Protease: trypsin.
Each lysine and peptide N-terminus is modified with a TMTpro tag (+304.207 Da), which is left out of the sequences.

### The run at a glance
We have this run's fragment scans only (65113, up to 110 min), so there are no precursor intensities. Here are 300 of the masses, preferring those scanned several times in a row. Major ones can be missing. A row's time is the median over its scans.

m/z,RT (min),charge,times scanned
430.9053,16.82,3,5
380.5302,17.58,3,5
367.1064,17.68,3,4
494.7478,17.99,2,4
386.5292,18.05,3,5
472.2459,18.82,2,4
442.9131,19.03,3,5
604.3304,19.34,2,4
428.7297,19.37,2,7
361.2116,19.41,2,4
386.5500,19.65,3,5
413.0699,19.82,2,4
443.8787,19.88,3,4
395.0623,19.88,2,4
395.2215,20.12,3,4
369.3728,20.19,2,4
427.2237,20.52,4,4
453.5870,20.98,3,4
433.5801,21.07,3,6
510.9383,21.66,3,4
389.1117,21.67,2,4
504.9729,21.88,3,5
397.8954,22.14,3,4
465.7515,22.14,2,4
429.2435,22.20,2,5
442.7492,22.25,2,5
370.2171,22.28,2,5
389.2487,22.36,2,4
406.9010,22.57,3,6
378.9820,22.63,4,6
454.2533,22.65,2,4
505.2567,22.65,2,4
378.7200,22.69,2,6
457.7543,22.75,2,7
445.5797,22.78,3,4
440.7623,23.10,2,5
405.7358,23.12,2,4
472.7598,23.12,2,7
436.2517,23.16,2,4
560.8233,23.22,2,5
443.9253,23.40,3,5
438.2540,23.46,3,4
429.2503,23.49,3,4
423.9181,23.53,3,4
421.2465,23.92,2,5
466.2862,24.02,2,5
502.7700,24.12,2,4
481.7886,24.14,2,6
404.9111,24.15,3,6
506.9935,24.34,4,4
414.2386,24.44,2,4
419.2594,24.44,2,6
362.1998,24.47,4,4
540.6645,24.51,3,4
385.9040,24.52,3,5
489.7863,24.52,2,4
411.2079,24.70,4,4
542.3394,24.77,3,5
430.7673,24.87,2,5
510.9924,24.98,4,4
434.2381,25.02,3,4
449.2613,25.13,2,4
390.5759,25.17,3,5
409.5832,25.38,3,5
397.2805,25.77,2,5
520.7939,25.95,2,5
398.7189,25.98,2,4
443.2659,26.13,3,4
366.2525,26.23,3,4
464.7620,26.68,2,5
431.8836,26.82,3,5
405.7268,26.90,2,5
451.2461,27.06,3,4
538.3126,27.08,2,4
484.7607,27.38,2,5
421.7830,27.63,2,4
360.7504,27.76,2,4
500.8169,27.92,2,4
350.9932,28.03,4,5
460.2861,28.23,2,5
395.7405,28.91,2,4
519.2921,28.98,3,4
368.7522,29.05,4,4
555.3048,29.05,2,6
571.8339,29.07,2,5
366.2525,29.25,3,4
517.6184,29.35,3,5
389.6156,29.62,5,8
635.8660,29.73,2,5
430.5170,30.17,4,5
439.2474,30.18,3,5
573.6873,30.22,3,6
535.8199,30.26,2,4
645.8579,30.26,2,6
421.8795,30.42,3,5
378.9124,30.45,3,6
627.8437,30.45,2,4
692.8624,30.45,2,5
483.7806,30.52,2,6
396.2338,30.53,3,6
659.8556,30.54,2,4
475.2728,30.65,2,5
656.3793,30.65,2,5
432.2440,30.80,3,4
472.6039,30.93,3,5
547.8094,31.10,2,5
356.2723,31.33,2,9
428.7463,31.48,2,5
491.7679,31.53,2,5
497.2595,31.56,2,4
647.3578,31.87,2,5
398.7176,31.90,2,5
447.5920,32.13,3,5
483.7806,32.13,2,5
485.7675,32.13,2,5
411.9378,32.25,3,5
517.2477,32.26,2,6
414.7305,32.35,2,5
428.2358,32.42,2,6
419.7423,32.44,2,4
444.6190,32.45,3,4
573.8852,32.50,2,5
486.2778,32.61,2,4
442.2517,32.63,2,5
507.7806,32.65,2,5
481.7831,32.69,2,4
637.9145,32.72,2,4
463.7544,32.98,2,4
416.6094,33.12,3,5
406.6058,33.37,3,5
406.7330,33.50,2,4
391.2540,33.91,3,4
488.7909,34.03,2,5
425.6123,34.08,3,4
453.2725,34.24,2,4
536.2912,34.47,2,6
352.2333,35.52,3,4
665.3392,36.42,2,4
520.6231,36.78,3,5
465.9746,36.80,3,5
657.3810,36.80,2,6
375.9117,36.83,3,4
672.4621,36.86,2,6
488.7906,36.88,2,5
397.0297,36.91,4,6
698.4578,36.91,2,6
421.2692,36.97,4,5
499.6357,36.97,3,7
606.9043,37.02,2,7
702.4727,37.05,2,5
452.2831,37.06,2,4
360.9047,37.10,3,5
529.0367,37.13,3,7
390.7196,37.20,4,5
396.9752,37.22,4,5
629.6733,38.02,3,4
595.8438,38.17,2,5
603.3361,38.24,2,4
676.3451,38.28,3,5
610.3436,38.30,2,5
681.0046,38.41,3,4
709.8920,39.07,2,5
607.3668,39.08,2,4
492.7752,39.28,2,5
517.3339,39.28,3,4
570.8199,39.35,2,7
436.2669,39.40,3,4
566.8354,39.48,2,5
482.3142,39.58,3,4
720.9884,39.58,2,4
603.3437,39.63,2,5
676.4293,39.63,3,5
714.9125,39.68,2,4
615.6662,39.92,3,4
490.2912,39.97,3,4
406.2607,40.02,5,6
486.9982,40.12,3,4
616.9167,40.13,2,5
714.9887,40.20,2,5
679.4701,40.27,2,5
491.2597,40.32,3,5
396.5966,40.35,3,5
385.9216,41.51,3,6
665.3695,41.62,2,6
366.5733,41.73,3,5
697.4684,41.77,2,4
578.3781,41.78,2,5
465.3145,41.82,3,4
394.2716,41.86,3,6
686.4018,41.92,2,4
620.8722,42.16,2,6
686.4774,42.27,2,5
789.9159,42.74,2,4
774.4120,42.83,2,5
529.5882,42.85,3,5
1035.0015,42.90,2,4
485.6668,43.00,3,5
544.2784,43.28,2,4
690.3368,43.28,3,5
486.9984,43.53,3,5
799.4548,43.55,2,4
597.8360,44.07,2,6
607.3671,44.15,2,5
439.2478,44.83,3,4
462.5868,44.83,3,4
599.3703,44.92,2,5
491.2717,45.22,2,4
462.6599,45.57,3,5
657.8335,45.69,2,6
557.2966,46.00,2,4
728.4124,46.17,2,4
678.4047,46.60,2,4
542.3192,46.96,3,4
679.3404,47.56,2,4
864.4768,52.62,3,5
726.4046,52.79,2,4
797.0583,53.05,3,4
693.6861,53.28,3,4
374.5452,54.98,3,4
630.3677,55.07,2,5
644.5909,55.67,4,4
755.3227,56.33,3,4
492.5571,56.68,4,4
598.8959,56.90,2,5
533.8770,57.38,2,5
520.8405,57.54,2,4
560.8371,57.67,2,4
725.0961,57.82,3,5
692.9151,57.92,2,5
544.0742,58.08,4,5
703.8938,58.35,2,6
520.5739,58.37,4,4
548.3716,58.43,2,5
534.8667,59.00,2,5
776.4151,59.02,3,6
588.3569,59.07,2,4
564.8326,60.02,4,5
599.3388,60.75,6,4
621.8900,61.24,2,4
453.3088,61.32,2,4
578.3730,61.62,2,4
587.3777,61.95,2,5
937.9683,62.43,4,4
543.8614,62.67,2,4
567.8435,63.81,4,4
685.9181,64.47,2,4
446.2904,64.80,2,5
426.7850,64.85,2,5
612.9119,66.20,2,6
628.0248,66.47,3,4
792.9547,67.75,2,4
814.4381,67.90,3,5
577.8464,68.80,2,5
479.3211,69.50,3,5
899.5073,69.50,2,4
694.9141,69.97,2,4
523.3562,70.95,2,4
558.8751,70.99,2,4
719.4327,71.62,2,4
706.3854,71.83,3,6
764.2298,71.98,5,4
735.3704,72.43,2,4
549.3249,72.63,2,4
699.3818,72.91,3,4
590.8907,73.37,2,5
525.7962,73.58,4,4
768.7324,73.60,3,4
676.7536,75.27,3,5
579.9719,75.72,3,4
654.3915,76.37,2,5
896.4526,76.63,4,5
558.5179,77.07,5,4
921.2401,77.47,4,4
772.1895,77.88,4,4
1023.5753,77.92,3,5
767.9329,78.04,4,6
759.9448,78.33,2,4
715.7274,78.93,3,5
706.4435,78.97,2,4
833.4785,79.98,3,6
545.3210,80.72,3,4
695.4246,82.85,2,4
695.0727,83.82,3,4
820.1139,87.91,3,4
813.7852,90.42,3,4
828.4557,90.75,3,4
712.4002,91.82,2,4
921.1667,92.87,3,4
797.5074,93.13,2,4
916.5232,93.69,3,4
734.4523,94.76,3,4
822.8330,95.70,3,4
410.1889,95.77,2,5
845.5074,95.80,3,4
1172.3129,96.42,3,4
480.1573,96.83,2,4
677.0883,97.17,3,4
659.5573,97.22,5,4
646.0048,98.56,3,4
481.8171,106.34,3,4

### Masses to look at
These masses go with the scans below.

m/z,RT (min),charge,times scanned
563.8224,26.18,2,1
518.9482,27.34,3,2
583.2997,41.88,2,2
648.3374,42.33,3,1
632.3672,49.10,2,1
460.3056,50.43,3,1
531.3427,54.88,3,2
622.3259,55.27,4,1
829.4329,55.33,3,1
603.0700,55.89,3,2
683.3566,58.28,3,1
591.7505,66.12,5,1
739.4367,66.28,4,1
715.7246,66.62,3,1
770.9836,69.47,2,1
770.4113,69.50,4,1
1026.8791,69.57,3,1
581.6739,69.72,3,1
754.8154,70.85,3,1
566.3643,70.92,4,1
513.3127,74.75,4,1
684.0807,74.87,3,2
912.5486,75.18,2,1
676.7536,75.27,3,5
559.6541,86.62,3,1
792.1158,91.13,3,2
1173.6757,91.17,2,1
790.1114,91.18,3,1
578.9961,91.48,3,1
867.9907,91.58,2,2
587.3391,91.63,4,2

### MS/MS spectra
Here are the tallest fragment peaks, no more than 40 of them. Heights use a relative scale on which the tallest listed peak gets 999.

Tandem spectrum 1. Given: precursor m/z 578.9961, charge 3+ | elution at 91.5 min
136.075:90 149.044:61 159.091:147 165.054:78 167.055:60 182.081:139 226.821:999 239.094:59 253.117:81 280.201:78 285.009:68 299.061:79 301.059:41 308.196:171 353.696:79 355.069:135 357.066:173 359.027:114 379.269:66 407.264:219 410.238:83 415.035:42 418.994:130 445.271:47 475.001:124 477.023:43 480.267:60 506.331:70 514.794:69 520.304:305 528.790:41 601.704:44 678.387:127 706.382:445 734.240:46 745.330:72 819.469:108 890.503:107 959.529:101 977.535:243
Sequences that fit: {"TNWLASPPLVVAY": "99%"}
Explained peaks: 136.08 -> imm Y; 159.09 -> imm W; 182.08 -> y1; 253.12 -> y2; 308.20 -> int PPL; 407.26 -> int PPLV; 506.33 -> int PPLVV; 520.30 -> b2; 678.39 -> a3; 706.38 -> b3; 819.47 -> b4; 890.50 -> b5; 959.53 -> b6-H2O; 977.54 -> b6

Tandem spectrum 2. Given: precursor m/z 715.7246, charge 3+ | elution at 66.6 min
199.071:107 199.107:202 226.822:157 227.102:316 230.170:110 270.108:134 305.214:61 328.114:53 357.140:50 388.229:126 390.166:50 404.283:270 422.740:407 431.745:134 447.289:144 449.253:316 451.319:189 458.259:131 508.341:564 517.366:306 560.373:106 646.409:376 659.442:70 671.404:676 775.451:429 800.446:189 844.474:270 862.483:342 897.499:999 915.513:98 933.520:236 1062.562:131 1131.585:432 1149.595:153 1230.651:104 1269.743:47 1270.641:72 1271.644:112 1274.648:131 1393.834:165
Sequences that fit: {"VLEQ[+0.9840]SAESVPEYGK": "99%"}
Explained peaks: 199.11 -> int PE-CO; 227.10 -> int PE; 305.21 -> tag ion; 390.17 -> int PEY; 404.28 -> b1; 449.25 -> y5²⁺; 451.32 -> y1; 508.34 -> y2; 517.37 -> b2; 646.41 -> b3; 671.40 -> y3; 775.45 -> b4; 800.45 -> y4; 844.47 -> b5-H2O; 862.48 -> b5; 897.50 -> y5; 915.51 -> b6-H2O; 933.52 -> b6; 1062.56 -> b7; 1131.59 -> b8-H2O; 1149.60 -> b8; 1230.65 -> b9-H2O

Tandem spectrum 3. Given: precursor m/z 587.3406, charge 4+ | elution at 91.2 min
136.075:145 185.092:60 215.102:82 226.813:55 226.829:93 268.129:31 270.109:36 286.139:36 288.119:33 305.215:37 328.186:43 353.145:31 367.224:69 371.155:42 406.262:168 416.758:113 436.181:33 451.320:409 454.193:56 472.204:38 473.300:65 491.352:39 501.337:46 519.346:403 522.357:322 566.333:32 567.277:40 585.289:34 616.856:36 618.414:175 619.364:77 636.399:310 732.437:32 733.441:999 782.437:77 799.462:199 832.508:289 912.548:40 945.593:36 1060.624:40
Sequences that fit: {"TIVDVLDATTTLYNAK": "99%"}
Explained peaks: 136.08 -> imm Y; 215.10 -> int VD; 270.11 -> int DAT-H2O; 288.12 -> int DAT; 305.22 -> tag ion; 328.19 -> int IVD; 406.26 -> b1; 451.32 -> y1; 491.35 -> a2; 501.34 -> b2-H2O; 519.35 -> b2; 522.36 -> y2; 618.41 -> b3; 636.40 -> y3; 733.44 -> b4; 782.44 -> y4-NH3; 799.46 -> y4; 832.51 -> b5; 912.55 -> y5; 945.59 -> b6; 1060.62 -> b7

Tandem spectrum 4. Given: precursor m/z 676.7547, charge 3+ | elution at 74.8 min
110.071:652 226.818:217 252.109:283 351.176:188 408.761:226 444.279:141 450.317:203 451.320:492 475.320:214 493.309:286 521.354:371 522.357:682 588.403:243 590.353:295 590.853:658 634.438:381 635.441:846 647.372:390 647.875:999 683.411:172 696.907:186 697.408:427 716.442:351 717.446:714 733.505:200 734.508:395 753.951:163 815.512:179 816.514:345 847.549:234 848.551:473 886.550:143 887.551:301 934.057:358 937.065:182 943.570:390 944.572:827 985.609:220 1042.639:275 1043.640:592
Sequences that fit: {"AVLEVAGVHNVLAK": "99%"}
Explained peaks: 110.07 -> imm H; 252.11 -> int HN; 351.18 -> int VHN; 451.32 -> y1; 475.32 -> b2; 493.31 -> y6²⁺; 522.36 -> y2; 588.40 -> b3; 590.85 -> b9²⁺; 635.44 -> y3; 647.88 -> b10²⁺; 697.41 -> b11²⁺; 717.45 -> b4; 734.51 -> y4; 753.95 -> b12²⁺; 816.51 -> b5; 848.55 -> y5; 887.55 -> b6; 944.57 -> b7; 985.61 -> y6; 1043.64 -> b8

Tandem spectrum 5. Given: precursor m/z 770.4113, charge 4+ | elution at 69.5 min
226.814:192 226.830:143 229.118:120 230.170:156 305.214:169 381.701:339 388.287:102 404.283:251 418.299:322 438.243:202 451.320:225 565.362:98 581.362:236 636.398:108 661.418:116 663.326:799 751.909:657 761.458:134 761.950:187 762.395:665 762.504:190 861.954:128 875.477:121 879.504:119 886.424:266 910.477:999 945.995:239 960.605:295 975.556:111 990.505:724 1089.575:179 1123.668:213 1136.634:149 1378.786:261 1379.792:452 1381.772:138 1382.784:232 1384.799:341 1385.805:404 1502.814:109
Sequences that fit: {"ENDVIDVVAPGYPSKPEEVEGAR": "90%"}
Explained peaks: 229.12 -> int ID; 305.21 -> tag ion; 663.33 -> b3; 751.91 -> y11²⁺; 762.40 -> b4; 861.95 -> y13²⁺; 875.48 -> b5; 886.42 -> y8; 910.48 -> y14²⁺; 946.00 -> y15²⁺; 990.51 -> b6; 1089.58 -> b7; 1136.63 -> b16-H2O²⁺; 1502.81 -> y11
Likely co-fragmented peptide: VGSLGWANK, charge 2, m/z 770.46; its peaks: 451.32 -> y1; 565.36 -> y2; 636.40 -> y3; 661.42 -> b4; 879.50 -> y5; 975.56 -> b7

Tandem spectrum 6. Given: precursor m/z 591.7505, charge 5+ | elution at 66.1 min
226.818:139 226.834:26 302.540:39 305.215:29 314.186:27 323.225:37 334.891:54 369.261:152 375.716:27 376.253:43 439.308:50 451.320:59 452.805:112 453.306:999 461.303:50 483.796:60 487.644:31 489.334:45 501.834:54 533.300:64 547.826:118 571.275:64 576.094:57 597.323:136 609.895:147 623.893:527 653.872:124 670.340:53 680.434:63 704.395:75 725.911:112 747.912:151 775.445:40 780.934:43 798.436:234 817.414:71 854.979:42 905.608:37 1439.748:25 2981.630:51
Sequences that fit: {"KPAPPFITSTLQQESNRK": "99%"}
Explained peaks: 305.22 -> tag ion; 369.26 -> b1²⁺; 451.32 -> y1; 453.31 -> b3²⁺; 501.83 -> b4²⁺; 533.30 -> y6²⁺; 623.89 -> b6²⁺; 653.87 -> y8²⁺; 680.43 -> b7²⁺; 704.40 -> y9²⁺; 747.91 -> y10²⁺; 798.44 -> y11²⁺; 854.98 -> y12²⁺; 905.61 -> b3

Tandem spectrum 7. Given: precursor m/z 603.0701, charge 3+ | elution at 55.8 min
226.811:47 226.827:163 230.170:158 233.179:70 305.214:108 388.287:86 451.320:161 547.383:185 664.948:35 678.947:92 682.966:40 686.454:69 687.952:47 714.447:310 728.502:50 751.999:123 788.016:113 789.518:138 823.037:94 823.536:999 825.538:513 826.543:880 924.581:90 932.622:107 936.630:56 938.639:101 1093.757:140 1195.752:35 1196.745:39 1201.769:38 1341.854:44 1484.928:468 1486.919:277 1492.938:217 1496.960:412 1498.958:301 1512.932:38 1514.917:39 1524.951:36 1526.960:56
Sequences that fit: unassigned

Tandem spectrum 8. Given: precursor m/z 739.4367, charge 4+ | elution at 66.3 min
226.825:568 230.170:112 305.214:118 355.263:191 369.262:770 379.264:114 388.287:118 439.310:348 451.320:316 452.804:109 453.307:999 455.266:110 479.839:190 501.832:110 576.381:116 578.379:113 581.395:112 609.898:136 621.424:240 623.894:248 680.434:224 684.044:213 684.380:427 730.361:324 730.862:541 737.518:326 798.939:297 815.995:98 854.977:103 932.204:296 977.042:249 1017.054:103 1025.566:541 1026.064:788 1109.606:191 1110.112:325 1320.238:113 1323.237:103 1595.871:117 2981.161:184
The same neutral mass as scan 6, at another charge and at about the same time. Recurring here: scan 6's b1²⁺, b3²⁺, b4²⁺, b6²⁺, b7²⁺, y1 and y12²⁺.
Sequences that fit: {"KPAPPFITSTLQQESNRK": "90%"}
Explained peaks: 305.21 -> tag ion; 369.26 -> b1²⁺; 451.32 -> y1; 453.31 -> b3²⁺; 455.27 -> int PPFI; 501.83 -> b4²⁺; 623.89 -> b6²⁺; 680.43 -> b7²⁺; 684.04 -> y15³⁺; 684.38 -> y15³⁺ M+1; 737.52 -> b1; 816.00 -> b10-H2O²⁺; 854.98 -> y12²⁺; 977.04 -> y14²⁺; 1017.05 -> y15-NH3²⁺; 1025.57 -> y15²⁺; 1026.06 -> y15²⁺ M+1; 1109.61 -> y17²⁺; 1110.11 -> y17²⁺ M+1; 1595.87 -> y11

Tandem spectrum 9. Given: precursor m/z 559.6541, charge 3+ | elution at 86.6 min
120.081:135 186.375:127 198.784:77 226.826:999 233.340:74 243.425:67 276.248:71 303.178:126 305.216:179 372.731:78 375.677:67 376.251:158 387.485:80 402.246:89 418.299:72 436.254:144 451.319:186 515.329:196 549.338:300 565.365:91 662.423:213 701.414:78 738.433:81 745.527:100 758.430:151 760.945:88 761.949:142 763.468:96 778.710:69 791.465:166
Sequences that fit: {"MLLEQGWLVGAR": "99%"}
Explained peaks: 303.18 -> y3; 305.22 -> tag ion; 402.25 -> y4; 436.25 -> b1; 515.33 -> y5; 549.34 -> b2; 662.42 -> b3; 701.41 -> y6; 758.43 -> y7; 763.47 -> a4; 791.47 -> b4

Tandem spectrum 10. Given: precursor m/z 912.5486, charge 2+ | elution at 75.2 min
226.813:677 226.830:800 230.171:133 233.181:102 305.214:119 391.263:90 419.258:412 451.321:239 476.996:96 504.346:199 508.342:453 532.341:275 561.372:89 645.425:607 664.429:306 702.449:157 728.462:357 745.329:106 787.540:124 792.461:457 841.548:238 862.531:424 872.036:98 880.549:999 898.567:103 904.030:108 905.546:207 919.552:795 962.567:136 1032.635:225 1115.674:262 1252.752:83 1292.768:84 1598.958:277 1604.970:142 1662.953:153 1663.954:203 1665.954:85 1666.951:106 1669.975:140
Sequences that fit: {"NILM[+15.9949]IGPTGVGK": "99%"}
Explained peaks: 305.21 -> tag ion; 391.26 -> a1; 419.26 -> b1; 451.32 -> y1; 504.35 -> a2; 508.34 -> y2; 532.34 -> b2; 645.43 -> b3; 664.43 -> y4; 728.46 -> b4-CH4SO; 792.46 -> b4; 841.55 -> b5-CH4SO; 862.53 -> y6; 880.55 -> precursor-CH4SO²⁺; 898.57 -> b6-CH4SO; 904.03 -> precursor-NH3²⁺; 905.55 -> b5; 919.55 -> y7; 962.57 -> b6; 1032.64 -> y8; 1115.67 -> y9-CH4SO; 1252.75 -> b10-CH4SO

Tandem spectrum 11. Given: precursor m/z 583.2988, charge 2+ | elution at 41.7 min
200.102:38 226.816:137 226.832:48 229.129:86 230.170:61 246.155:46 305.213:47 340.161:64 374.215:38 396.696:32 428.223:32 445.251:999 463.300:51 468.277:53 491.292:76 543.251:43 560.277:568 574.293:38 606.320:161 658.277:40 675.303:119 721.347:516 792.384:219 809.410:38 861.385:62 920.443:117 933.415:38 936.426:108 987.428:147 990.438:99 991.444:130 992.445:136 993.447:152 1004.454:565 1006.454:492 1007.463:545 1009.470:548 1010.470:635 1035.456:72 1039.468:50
Sequences that fit: {"WDDAQAR": "99%"}
Explained peaks: 200.10 -> int AQ; 229.13 -> y2-NH3; 246.16 -> y2; 305.21 -> tag ion; 374.22 -> y3; 428.22 -> y4-NH3; 445.25 -> y4; 463.30 -> a1; 491.29 -> b1; 543.25 -> y5-NH3; 560.28 -> y5; 574.29 -> precursor-H2O²⁺; 606.32 -> b2; 658.28 -> y6-NH3; 675.30 -> y6; 721.35 -> b3; 792.38 -> b4; 920.44 -> b5

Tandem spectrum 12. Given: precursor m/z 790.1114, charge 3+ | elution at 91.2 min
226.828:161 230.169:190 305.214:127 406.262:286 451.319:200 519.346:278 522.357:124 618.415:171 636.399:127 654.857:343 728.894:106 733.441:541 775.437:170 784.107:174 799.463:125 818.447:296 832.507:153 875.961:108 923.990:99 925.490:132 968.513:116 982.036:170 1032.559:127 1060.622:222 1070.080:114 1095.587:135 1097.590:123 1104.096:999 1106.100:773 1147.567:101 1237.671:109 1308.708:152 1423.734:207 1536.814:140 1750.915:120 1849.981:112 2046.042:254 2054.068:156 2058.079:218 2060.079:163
Sequences that fit: no confident match

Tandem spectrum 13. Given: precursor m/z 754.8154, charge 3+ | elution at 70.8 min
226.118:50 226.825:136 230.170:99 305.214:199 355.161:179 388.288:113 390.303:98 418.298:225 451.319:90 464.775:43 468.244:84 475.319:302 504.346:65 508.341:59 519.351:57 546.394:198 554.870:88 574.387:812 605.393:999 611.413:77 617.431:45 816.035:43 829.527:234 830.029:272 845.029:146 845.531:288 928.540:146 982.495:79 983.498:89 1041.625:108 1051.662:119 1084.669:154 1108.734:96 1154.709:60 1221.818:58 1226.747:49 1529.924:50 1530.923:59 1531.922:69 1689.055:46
Sequences that fit: {"IGVPQEIIAKPGK": "99%"}
Explained peaks: 226.12 -> int PQ; 305.21 -> tag ion; 355.16 -> int PQE; 390.30 -> a1; 418.30 -> b1; 451.32 -> y1; 468.24 -> int PQEI; 475.32 -> b2; 504.35 -> int AK; 508.34 -> y2; 519.35 -> y4²⁺; 546.39 -> a3; 554.87 -> y5²⁺; 574.39 -> b3; 605.39 -> y3; 611.41 -> y6²⁺; 617.43 -> int IAK; 829.53 -> b10²⁺; 830.03 -> b10²⁺ M+1; 845.03 -> y10²⁺; 845.53 -> y10²⁺ M+1; 928.54 -> b6; 1041.63 -> b7; 1108.73 -> y5; 1154.71 -> b8; 1221.82 -> y6; 1689.06 -> y10

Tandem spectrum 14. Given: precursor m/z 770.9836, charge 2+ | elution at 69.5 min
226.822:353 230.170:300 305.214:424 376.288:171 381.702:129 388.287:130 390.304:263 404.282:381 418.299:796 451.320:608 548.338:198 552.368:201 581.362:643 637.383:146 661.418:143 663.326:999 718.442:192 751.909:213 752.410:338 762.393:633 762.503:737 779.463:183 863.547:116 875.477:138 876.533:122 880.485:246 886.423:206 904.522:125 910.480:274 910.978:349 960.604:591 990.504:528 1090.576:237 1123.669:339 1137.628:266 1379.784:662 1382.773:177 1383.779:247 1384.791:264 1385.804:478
Sequences that fit: {"IYPTPLTK": "99%"}
Explained peaks: 305.21 -> tag ion; 390.30 -> a1; 418.30 -> b1; 451.32 -> y1; 552.37 -> y2; 581.36 -> b2; 762.50 -> y4; 779.46 -> b4; 863.55 -> y5; 960.60 -> y6; 1123.67 -> y7
Likely co-fragmented peptide: ENDVIDVVAPGYPSKPEEVEGAR, charge 4, m/z 770.41; its peaks: 663.33 -> b3; 762.39 -> b4; 875.48 -> b5; 886.42 -> y8; 990.50 -> b6

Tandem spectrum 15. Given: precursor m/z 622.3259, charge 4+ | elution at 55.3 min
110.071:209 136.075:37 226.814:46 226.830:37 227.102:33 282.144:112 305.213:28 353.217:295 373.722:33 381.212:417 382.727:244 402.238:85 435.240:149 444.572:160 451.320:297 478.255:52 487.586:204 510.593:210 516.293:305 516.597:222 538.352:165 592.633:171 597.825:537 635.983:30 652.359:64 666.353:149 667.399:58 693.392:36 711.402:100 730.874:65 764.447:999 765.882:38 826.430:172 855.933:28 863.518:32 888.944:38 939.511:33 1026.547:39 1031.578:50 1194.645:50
Sequences that fit: {"RLNDVEYHESIDEMK": "99%"}
Explained peaks: 110.07 -> imm H; 136.08 -> imm Y; 305.21 -> tag ion; 402.24 -> b4²⁺; 444.57 -> b8³⁺; 451.32 -> y1; 487.59 -> b9³⁺; 516.29 -> b6²⁺; 516.60 -> b10³⁺; 592.63 -> b12³⁺; 597.83 -> b7²⁺; 666.35 -> b8²⁺; 693.39 -> y3-H2O; 711.40 -> y3; 730.87 -> b9²⁺; 765.88 -> b10-NH3²⁺; 826.43 -> y4; 939.51 -> y5; 1026.55 -> y6; 1031.58 -> b6; 1194.65 -> b7

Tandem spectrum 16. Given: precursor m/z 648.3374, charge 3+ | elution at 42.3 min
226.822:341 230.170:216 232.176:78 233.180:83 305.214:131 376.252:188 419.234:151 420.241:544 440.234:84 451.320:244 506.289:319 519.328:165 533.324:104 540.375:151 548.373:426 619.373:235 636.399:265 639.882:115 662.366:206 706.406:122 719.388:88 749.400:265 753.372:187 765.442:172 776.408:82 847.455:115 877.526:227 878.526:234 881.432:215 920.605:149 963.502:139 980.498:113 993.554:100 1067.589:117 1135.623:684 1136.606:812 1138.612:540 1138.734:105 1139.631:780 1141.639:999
Sequences that fit: {"NSLSQEVQNAQHQR": "90%"}
Explained peaks: 305.21 -> tag ion; 440.23 -> y3; 506.29 -> b2; 619.37 -> b3; 706.41 -> b4; 753.37 -> y6; 881.43 -> y7; 963.50 -> b6; 980.50 -> y8

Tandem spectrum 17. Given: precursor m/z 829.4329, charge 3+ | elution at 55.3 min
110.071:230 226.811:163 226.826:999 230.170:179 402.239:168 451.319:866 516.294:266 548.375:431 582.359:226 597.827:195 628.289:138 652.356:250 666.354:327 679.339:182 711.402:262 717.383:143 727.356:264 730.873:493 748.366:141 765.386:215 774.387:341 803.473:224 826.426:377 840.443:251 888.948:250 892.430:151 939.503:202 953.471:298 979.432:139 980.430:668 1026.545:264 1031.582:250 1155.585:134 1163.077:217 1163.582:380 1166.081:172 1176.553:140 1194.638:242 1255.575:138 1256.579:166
Same neutral mass as scan 15, at another charge and at about the same time. Recurring here: scan 15's b7²⁺, b8²⁺, b9²⁺, y1, y3, y4, y5 and y6.
Sequences that fit: {"RLNDVEYHESIDEMK": "99%"}
Explained peaks: 110.07 -> imm H; 402.24 -> b4²⁺; 451.32 -> y1; 516.29 -> b6²⁺; 582.36 -> y2; 597.83 -> b7²⁺; 666.35 -> b8²⁺; 711.40 -> y3; 730.87 -> b9²⁺; 765.39 -> b10-H2O²⁺; 774.39 -> b10²⁺; 803.47 -> b4; 826.43 -> y4; 939.50 -> y5; 1026.55 -> y6; 1031.58 -> b6; 1155.59 -> y7; 1194.64 -> b7

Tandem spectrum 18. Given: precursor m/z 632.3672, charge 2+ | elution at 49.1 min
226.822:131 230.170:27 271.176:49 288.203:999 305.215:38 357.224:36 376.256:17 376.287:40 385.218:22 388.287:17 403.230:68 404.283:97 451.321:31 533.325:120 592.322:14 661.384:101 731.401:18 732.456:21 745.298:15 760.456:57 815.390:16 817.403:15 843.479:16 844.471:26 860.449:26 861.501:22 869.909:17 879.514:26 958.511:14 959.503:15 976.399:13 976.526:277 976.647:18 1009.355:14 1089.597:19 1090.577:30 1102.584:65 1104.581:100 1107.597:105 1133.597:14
Sequences that fit: {"VEQVTN[+0.9840]LR": "99%"}
Explained peaks: 271.18 -> y2-NH3; 288.20 -> y2; 305.22 -> tag ion; 376.29 -> a1; 385.22 -> y3-H2O; 403.23 -> y3; 404.28 -> b1; 533.33 -> b2; 661.38 -> b3; 731.40 -> y6; 732.46 -> a4; 760.46 -> b4; 844.47 -> b5-NH3; 860.45 -> y7; 861.50 -> b5; 958.51 -> b6-H2O; 959.50 -> b6-NH3; 976.53 -> b6

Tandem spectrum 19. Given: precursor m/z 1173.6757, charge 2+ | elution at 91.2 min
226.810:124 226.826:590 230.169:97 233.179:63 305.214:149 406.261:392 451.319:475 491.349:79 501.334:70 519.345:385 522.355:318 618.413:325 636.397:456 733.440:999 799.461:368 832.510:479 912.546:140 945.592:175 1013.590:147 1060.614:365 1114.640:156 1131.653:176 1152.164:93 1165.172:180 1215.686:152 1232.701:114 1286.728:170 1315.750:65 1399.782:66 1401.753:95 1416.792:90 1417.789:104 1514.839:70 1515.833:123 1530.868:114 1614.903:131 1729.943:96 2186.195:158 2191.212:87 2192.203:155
The same neutral mass as scan 3, at another charge and at about the same time. Shared peaks include scan 3's b5, b6, b7, y1, y2, y3, y4 and y5.
Sequences that fit: {"TIVDVLDATTTLYNAK": "99%"}
Explained peaks: 305.21 -> tag ion; 406.26 -> b1; 451.32 -> y1; 491.35 -> a2; 501.33 -> b2-H2O; 519.35 -> b2; 522.36 -> y2; 618.41 -> b3; 636.40 -> y3; 733.44 -> b4; 799.46 -> y4; 832.51 -> b5; 912.55 -> y5; 945.59 -> b6; 1013.59 -> y6; 1060.61 -> b7; 1114.64 -> y7; 1131.65 -> b8; 1215.69 -> y8; 1232.70 -> b9; 1286.73 -> y9; 1315.75 -> b10-H2O; 1401.75 -> y10; 1416.79 -> b11-H2O; 1417.79 -> b11-H2O M+1; 1514.84 -> y11; 1515.83 -> y11 M+1

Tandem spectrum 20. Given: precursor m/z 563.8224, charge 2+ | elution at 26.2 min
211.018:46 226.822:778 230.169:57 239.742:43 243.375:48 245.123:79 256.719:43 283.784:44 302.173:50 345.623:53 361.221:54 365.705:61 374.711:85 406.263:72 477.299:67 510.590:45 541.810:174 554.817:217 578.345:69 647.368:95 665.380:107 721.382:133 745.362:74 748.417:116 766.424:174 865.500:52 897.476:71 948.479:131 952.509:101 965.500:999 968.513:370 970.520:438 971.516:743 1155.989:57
Sequences that fit: {"TATSTVSR": "99%"}
Explained peaks: 245.12 -> y2-NH3; 361.22 -> y3; 406.26 -> b1; 477.30 -> b2; 554.82 -> precursor-H2O²⁺; 578.35 -> b3; 647.37 -> b4-H2O; 665.38 -> b4; 721.38 -> y7; 748.42 -> b5-H2O; 766.42 -> b5; 865.50 -> b6

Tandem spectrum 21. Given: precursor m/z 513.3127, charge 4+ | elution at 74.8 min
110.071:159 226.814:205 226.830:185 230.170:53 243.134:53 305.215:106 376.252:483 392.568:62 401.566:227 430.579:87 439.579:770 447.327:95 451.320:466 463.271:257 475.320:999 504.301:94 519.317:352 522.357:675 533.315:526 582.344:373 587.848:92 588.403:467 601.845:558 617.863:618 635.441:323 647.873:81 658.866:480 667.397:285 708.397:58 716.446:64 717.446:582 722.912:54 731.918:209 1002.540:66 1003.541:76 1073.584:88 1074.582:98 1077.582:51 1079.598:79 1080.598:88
Sequences that fit: no confident match

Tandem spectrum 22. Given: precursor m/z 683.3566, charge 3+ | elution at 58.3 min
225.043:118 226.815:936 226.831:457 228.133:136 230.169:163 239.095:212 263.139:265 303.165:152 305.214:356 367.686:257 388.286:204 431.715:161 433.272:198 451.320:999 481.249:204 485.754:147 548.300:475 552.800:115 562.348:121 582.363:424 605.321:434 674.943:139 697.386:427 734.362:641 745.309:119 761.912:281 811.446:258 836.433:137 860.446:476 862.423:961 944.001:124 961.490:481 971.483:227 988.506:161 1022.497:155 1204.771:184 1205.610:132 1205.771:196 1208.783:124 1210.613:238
Sequences that fit: {"GAGDEQVVQYDMK": "50%", "GADGEQVVQYDMK": "35%"}
Explained peaks for the leading candidate: 228.13 -> int QV; 305.21 -> tag ion; 433.27 -> b2; 451.32 -> y1; 485.75 -> y5-H2O²⁺; 582.36 -> y2; 605.32 -> b4; 697.39 -> y3; 734.36 -> b5; 860.45 -> y4; 862.42 -> b6; 961.49 -> b7; 971.48 -> y5-NH3; 988.51 -> y5

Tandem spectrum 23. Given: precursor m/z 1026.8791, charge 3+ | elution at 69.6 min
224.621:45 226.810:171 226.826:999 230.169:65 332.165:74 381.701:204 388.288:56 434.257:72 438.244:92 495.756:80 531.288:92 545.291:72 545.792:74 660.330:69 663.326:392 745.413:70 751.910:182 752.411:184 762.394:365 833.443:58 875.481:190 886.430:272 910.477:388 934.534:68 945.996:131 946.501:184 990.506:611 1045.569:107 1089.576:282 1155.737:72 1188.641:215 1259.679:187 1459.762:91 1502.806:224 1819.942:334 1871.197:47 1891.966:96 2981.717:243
Same neutral mass as scan 5, at another charge and at about the same time. The peaks in common include scan 5's b5, b6, b7, y8, y11, y11²⁺, y14²⁺ and y15²⁺.
Sequences that fit: {"ENDVIDVVAPGYPSKPEEVEGAR": "99%"}
Explained peaks: 434.26 -> b1; 531.29 -> y5; 660.33 -> y6; 663.33 -> b3; 751.91 -> y11²⁺; 752.41 -> y11²⁺ M+1; 762.39 -> b4; 833.44 -> y12²⁺; 875.48 -> b5; 886.43 -> y8; 910.48 -> y14²⁺; 934.53 -> int PGYPSK; 946.00 -> y15²⁺; 946.50 -> y15²⁺ M+1; 990.51 -> b6; 1089.58 -> b7; 1188.64 -> b8; 1259.68 -> b9; 1502.81 -> y11; 1819.94 -> y14

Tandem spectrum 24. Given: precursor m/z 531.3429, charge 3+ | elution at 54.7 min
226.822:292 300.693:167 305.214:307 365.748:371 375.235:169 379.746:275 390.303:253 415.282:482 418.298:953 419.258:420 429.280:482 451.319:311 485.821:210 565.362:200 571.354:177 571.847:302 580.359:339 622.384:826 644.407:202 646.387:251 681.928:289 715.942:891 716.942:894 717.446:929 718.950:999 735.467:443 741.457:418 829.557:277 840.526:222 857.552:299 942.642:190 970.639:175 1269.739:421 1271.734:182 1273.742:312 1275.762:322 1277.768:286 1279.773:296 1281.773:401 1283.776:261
Sequences that fit: {"RSPLVLGNK": "99%"}
Explained peaks: 305.21 -> tag ion; 379.75 -> b4²⁺; 429.28 -> b5²⁺; 451.32 -> y1; 485.82 -> b6²⁺; 565.36 -> y2; 571.35 -> b8²⁺; 622.38 -> y3; 735.47 -> y4; 741.46 -> b4-NH3; 829.56 -> a5; 840.53 -> b5-NH3; 857.55 -> b5; 942.64 -> a6; 970.64 -> b6

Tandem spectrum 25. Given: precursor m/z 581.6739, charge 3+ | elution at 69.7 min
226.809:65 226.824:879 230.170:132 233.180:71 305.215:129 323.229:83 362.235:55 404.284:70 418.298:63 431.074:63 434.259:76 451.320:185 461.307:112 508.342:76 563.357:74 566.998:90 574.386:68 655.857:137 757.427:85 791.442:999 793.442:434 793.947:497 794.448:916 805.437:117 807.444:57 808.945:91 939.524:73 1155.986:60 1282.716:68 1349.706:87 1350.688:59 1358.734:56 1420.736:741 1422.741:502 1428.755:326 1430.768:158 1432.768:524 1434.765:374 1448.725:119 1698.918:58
Sequences that fit: unidentified

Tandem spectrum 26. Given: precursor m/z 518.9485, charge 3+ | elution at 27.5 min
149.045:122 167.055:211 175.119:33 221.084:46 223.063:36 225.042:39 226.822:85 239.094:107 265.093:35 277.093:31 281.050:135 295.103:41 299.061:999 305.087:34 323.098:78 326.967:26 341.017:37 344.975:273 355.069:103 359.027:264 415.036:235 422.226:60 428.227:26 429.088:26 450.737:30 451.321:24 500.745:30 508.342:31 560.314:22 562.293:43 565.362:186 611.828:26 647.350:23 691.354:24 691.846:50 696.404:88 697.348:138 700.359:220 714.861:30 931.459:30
Sequences that fit: {"YRDQQGAVASR": "90%"}
Explained peaks: 175.12 -> y1; 560.31 -> y6; 562.29 -> b7²⁺; 611.83 -> b8²⁺; 647.35 -> b9²⁺; 931.46 -> y9

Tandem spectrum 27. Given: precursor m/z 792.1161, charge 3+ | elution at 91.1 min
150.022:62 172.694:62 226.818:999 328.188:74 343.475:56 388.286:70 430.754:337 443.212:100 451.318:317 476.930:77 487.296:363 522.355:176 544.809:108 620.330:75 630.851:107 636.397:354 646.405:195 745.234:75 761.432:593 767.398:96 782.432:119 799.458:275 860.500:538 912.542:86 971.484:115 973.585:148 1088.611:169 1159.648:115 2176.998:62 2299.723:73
Compared with scan 19, the neutral mass is about 27.99 Da heavier. Shared peaks include scan 19's y1, y2, y3, y4 and y5. Shifted by that mass: scan 19's b3 to 646.41, b4 to 761.43, b5 to 860.50, b6 to 973.59, b7 to 1088.61.
Sequences that fit: {"T[+27.9949]IVDVLDATTTLYNAK": "85%"}
Explained peaks: 328.19 -> int IVD; 443.21 -> int DVLD; 451.32 -> y1; 522.36 -> y2; 636.40 -> y3; 646.41 -> b3; 761.43 -> b4; 782.43 -> y4-NH3; 799.46 -> y4; 860.50 -> b5; 912.54 -> y5; 973.59 -> b6; 1088.61 -> b7; 1159.65 -> b8

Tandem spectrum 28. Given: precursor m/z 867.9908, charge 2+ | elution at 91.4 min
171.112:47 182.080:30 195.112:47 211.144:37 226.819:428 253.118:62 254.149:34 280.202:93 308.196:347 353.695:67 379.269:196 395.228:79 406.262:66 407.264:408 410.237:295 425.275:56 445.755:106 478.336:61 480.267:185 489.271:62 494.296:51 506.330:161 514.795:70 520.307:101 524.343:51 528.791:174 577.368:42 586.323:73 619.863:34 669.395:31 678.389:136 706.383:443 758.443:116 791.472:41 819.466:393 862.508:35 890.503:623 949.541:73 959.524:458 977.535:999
The same neutral mass as scan 1, at another charge and at about the same time. Recurring here: that scan's b2, b3, b4, b5, b6, y1 and y2.
Sequences that fit: {"TNWLASPPLVVAY": "99%"}
Explained peaks: 171.11 -> int VA; 182.08 -> y1; 195.11 -> int PP; 211.14 -> int PL; 253.12 -> y2; 308.20 -> int PPL; 395.23 -> int SPPL; 406.26 -> b1; 407.26 -> int PPLV; 506.33 -> int PPLVV; 520.31 -> b2; 577.37 -> int PPLVVA; 678.39 -> a3; 706.38 -> b3; 758.44 -> y7; 791.47 -> a4; 819.47 -> b4; 862.51 -> a5; 890.50 -> b5; 949.54 -> a6; 959.52 -> b6-H2O; 977.54 -> b6

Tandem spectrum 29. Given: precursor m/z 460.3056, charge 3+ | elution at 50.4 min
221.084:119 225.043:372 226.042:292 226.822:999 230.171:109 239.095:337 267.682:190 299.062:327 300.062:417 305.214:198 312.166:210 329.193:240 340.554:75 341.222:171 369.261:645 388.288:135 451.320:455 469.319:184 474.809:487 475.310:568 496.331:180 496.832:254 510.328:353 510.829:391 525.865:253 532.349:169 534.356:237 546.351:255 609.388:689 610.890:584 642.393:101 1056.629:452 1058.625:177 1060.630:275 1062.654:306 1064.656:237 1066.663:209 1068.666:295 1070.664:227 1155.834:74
Sequences that fit: none found

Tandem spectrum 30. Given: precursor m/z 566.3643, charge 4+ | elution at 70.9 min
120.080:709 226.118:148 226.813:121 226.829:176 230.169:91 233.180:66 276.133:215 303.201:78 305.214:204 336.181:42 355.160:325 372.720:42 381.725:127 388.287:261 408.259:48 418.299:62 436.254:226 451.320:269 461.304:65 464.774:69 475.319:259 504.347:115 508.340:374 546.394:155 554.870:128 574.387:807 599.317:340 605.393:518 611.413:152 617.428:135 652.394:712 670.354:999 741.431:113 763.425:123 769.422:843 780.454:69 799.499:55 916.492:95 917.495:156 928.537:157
Same neutral mass as scan 13, at another charge and at about the same time. The peaks in common include scan 13's b2, b3, b6, y1, y2, y3, y5²⁺ and y6²⁺.
Sequences that fit: {"IGVPQEIIAKPGK": "99%"}
Explained peaks: 303.20 -> y3²⁺; 305.21 -> tag ion; 355.16 -> int PQE; 418.30 -> b1; 451.32 -> y1; 475.32 -> b2; 508.34 -> y2; 546.39 -> a3; 554.87 -> y5²⁺; 574.39 -> b3; 605.39 -> y3; 611.41 -> y6²⁺; 617.43 -> int IAK; 799.50 -> b5; 928.54 -> b6
Likely co-fragmented peptide: MYAVFQSGGK, charge 3, m/z 565.99; its peaks: 599.32 -> b2; 652.39 -> y4; 670.35 -> b3; 769.42 -> b4; 780.45 -> y5; 916.49 -> b5

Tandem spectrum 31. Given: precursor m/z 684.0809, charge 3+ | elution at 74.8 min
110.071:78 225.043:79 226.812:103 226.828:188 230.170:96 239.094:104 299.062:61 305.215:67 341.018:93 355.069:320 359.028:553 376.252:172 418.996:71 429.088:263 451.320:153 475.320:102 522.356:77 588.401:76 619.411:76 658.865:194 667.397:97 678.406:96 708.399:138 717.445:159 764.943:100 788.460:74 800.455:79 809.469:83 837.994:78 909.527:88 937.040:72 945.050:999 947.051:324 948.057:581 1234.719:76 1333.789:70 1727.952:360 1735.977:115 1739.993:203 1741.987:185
Sequences that fit: no reliable match

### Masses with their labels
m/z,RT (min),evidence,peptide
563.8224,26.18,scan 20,TATSTVSR
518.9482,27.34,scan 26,YRDQQGAVASR
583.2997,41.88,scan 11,WDDAQAR
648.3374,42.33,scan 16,NSLSQEVQNAQHQR
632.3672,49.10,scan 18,VEQVTN[+0.9840]LR
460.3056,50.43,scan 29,unassigned
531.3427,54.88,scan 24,RSPLVLGNK
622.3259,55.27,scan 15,RLNDVEYHESIDEMK
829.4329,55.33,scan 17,RLNDVEYHESIDEMK
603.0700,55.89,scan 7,unassigned
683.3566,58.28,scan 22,GAGDEQVVQYDMK (uncertain)
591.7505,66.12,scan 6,KPAPPFITSTLQQESNRK
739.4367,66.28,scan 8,KPAPPFITSTLQQESNRK
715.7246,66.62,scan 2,VLEQ[+0.9840]SAESVPEYGK
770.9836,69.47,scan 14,IYPTPLTK
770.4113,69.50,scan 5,ENDVIDVVAPGYPSKPEEVEGAR
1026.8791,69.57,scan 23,ENDVIDVVAPGYPSKPEEVEGAR
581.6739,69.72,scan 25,unassigned
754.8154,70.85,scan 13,IGVPQEIIAKPGK
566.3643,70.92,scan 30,IGVPQEIIAKPGK
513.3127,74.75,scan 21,unassigned
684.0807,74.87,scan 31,unassigned
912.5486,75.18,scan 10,NILM[+15.9949]IGPTGVGK
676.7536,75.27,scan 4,AVLEVAGVHNVLAK
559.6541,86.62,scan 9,MLLEQGWLVGAR
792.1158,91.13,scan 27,T[+27.9949]IVDVLDATTTLYNAK
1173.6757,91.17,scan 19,TIVDVLDATTTLYNAK
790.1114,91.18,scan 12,unassigned
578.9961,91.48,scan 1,TNWLASPPLVVAY
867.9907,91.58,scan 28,TNWLASPPLVVAY
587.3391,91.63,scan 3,TIVDVLDATTTLYNAK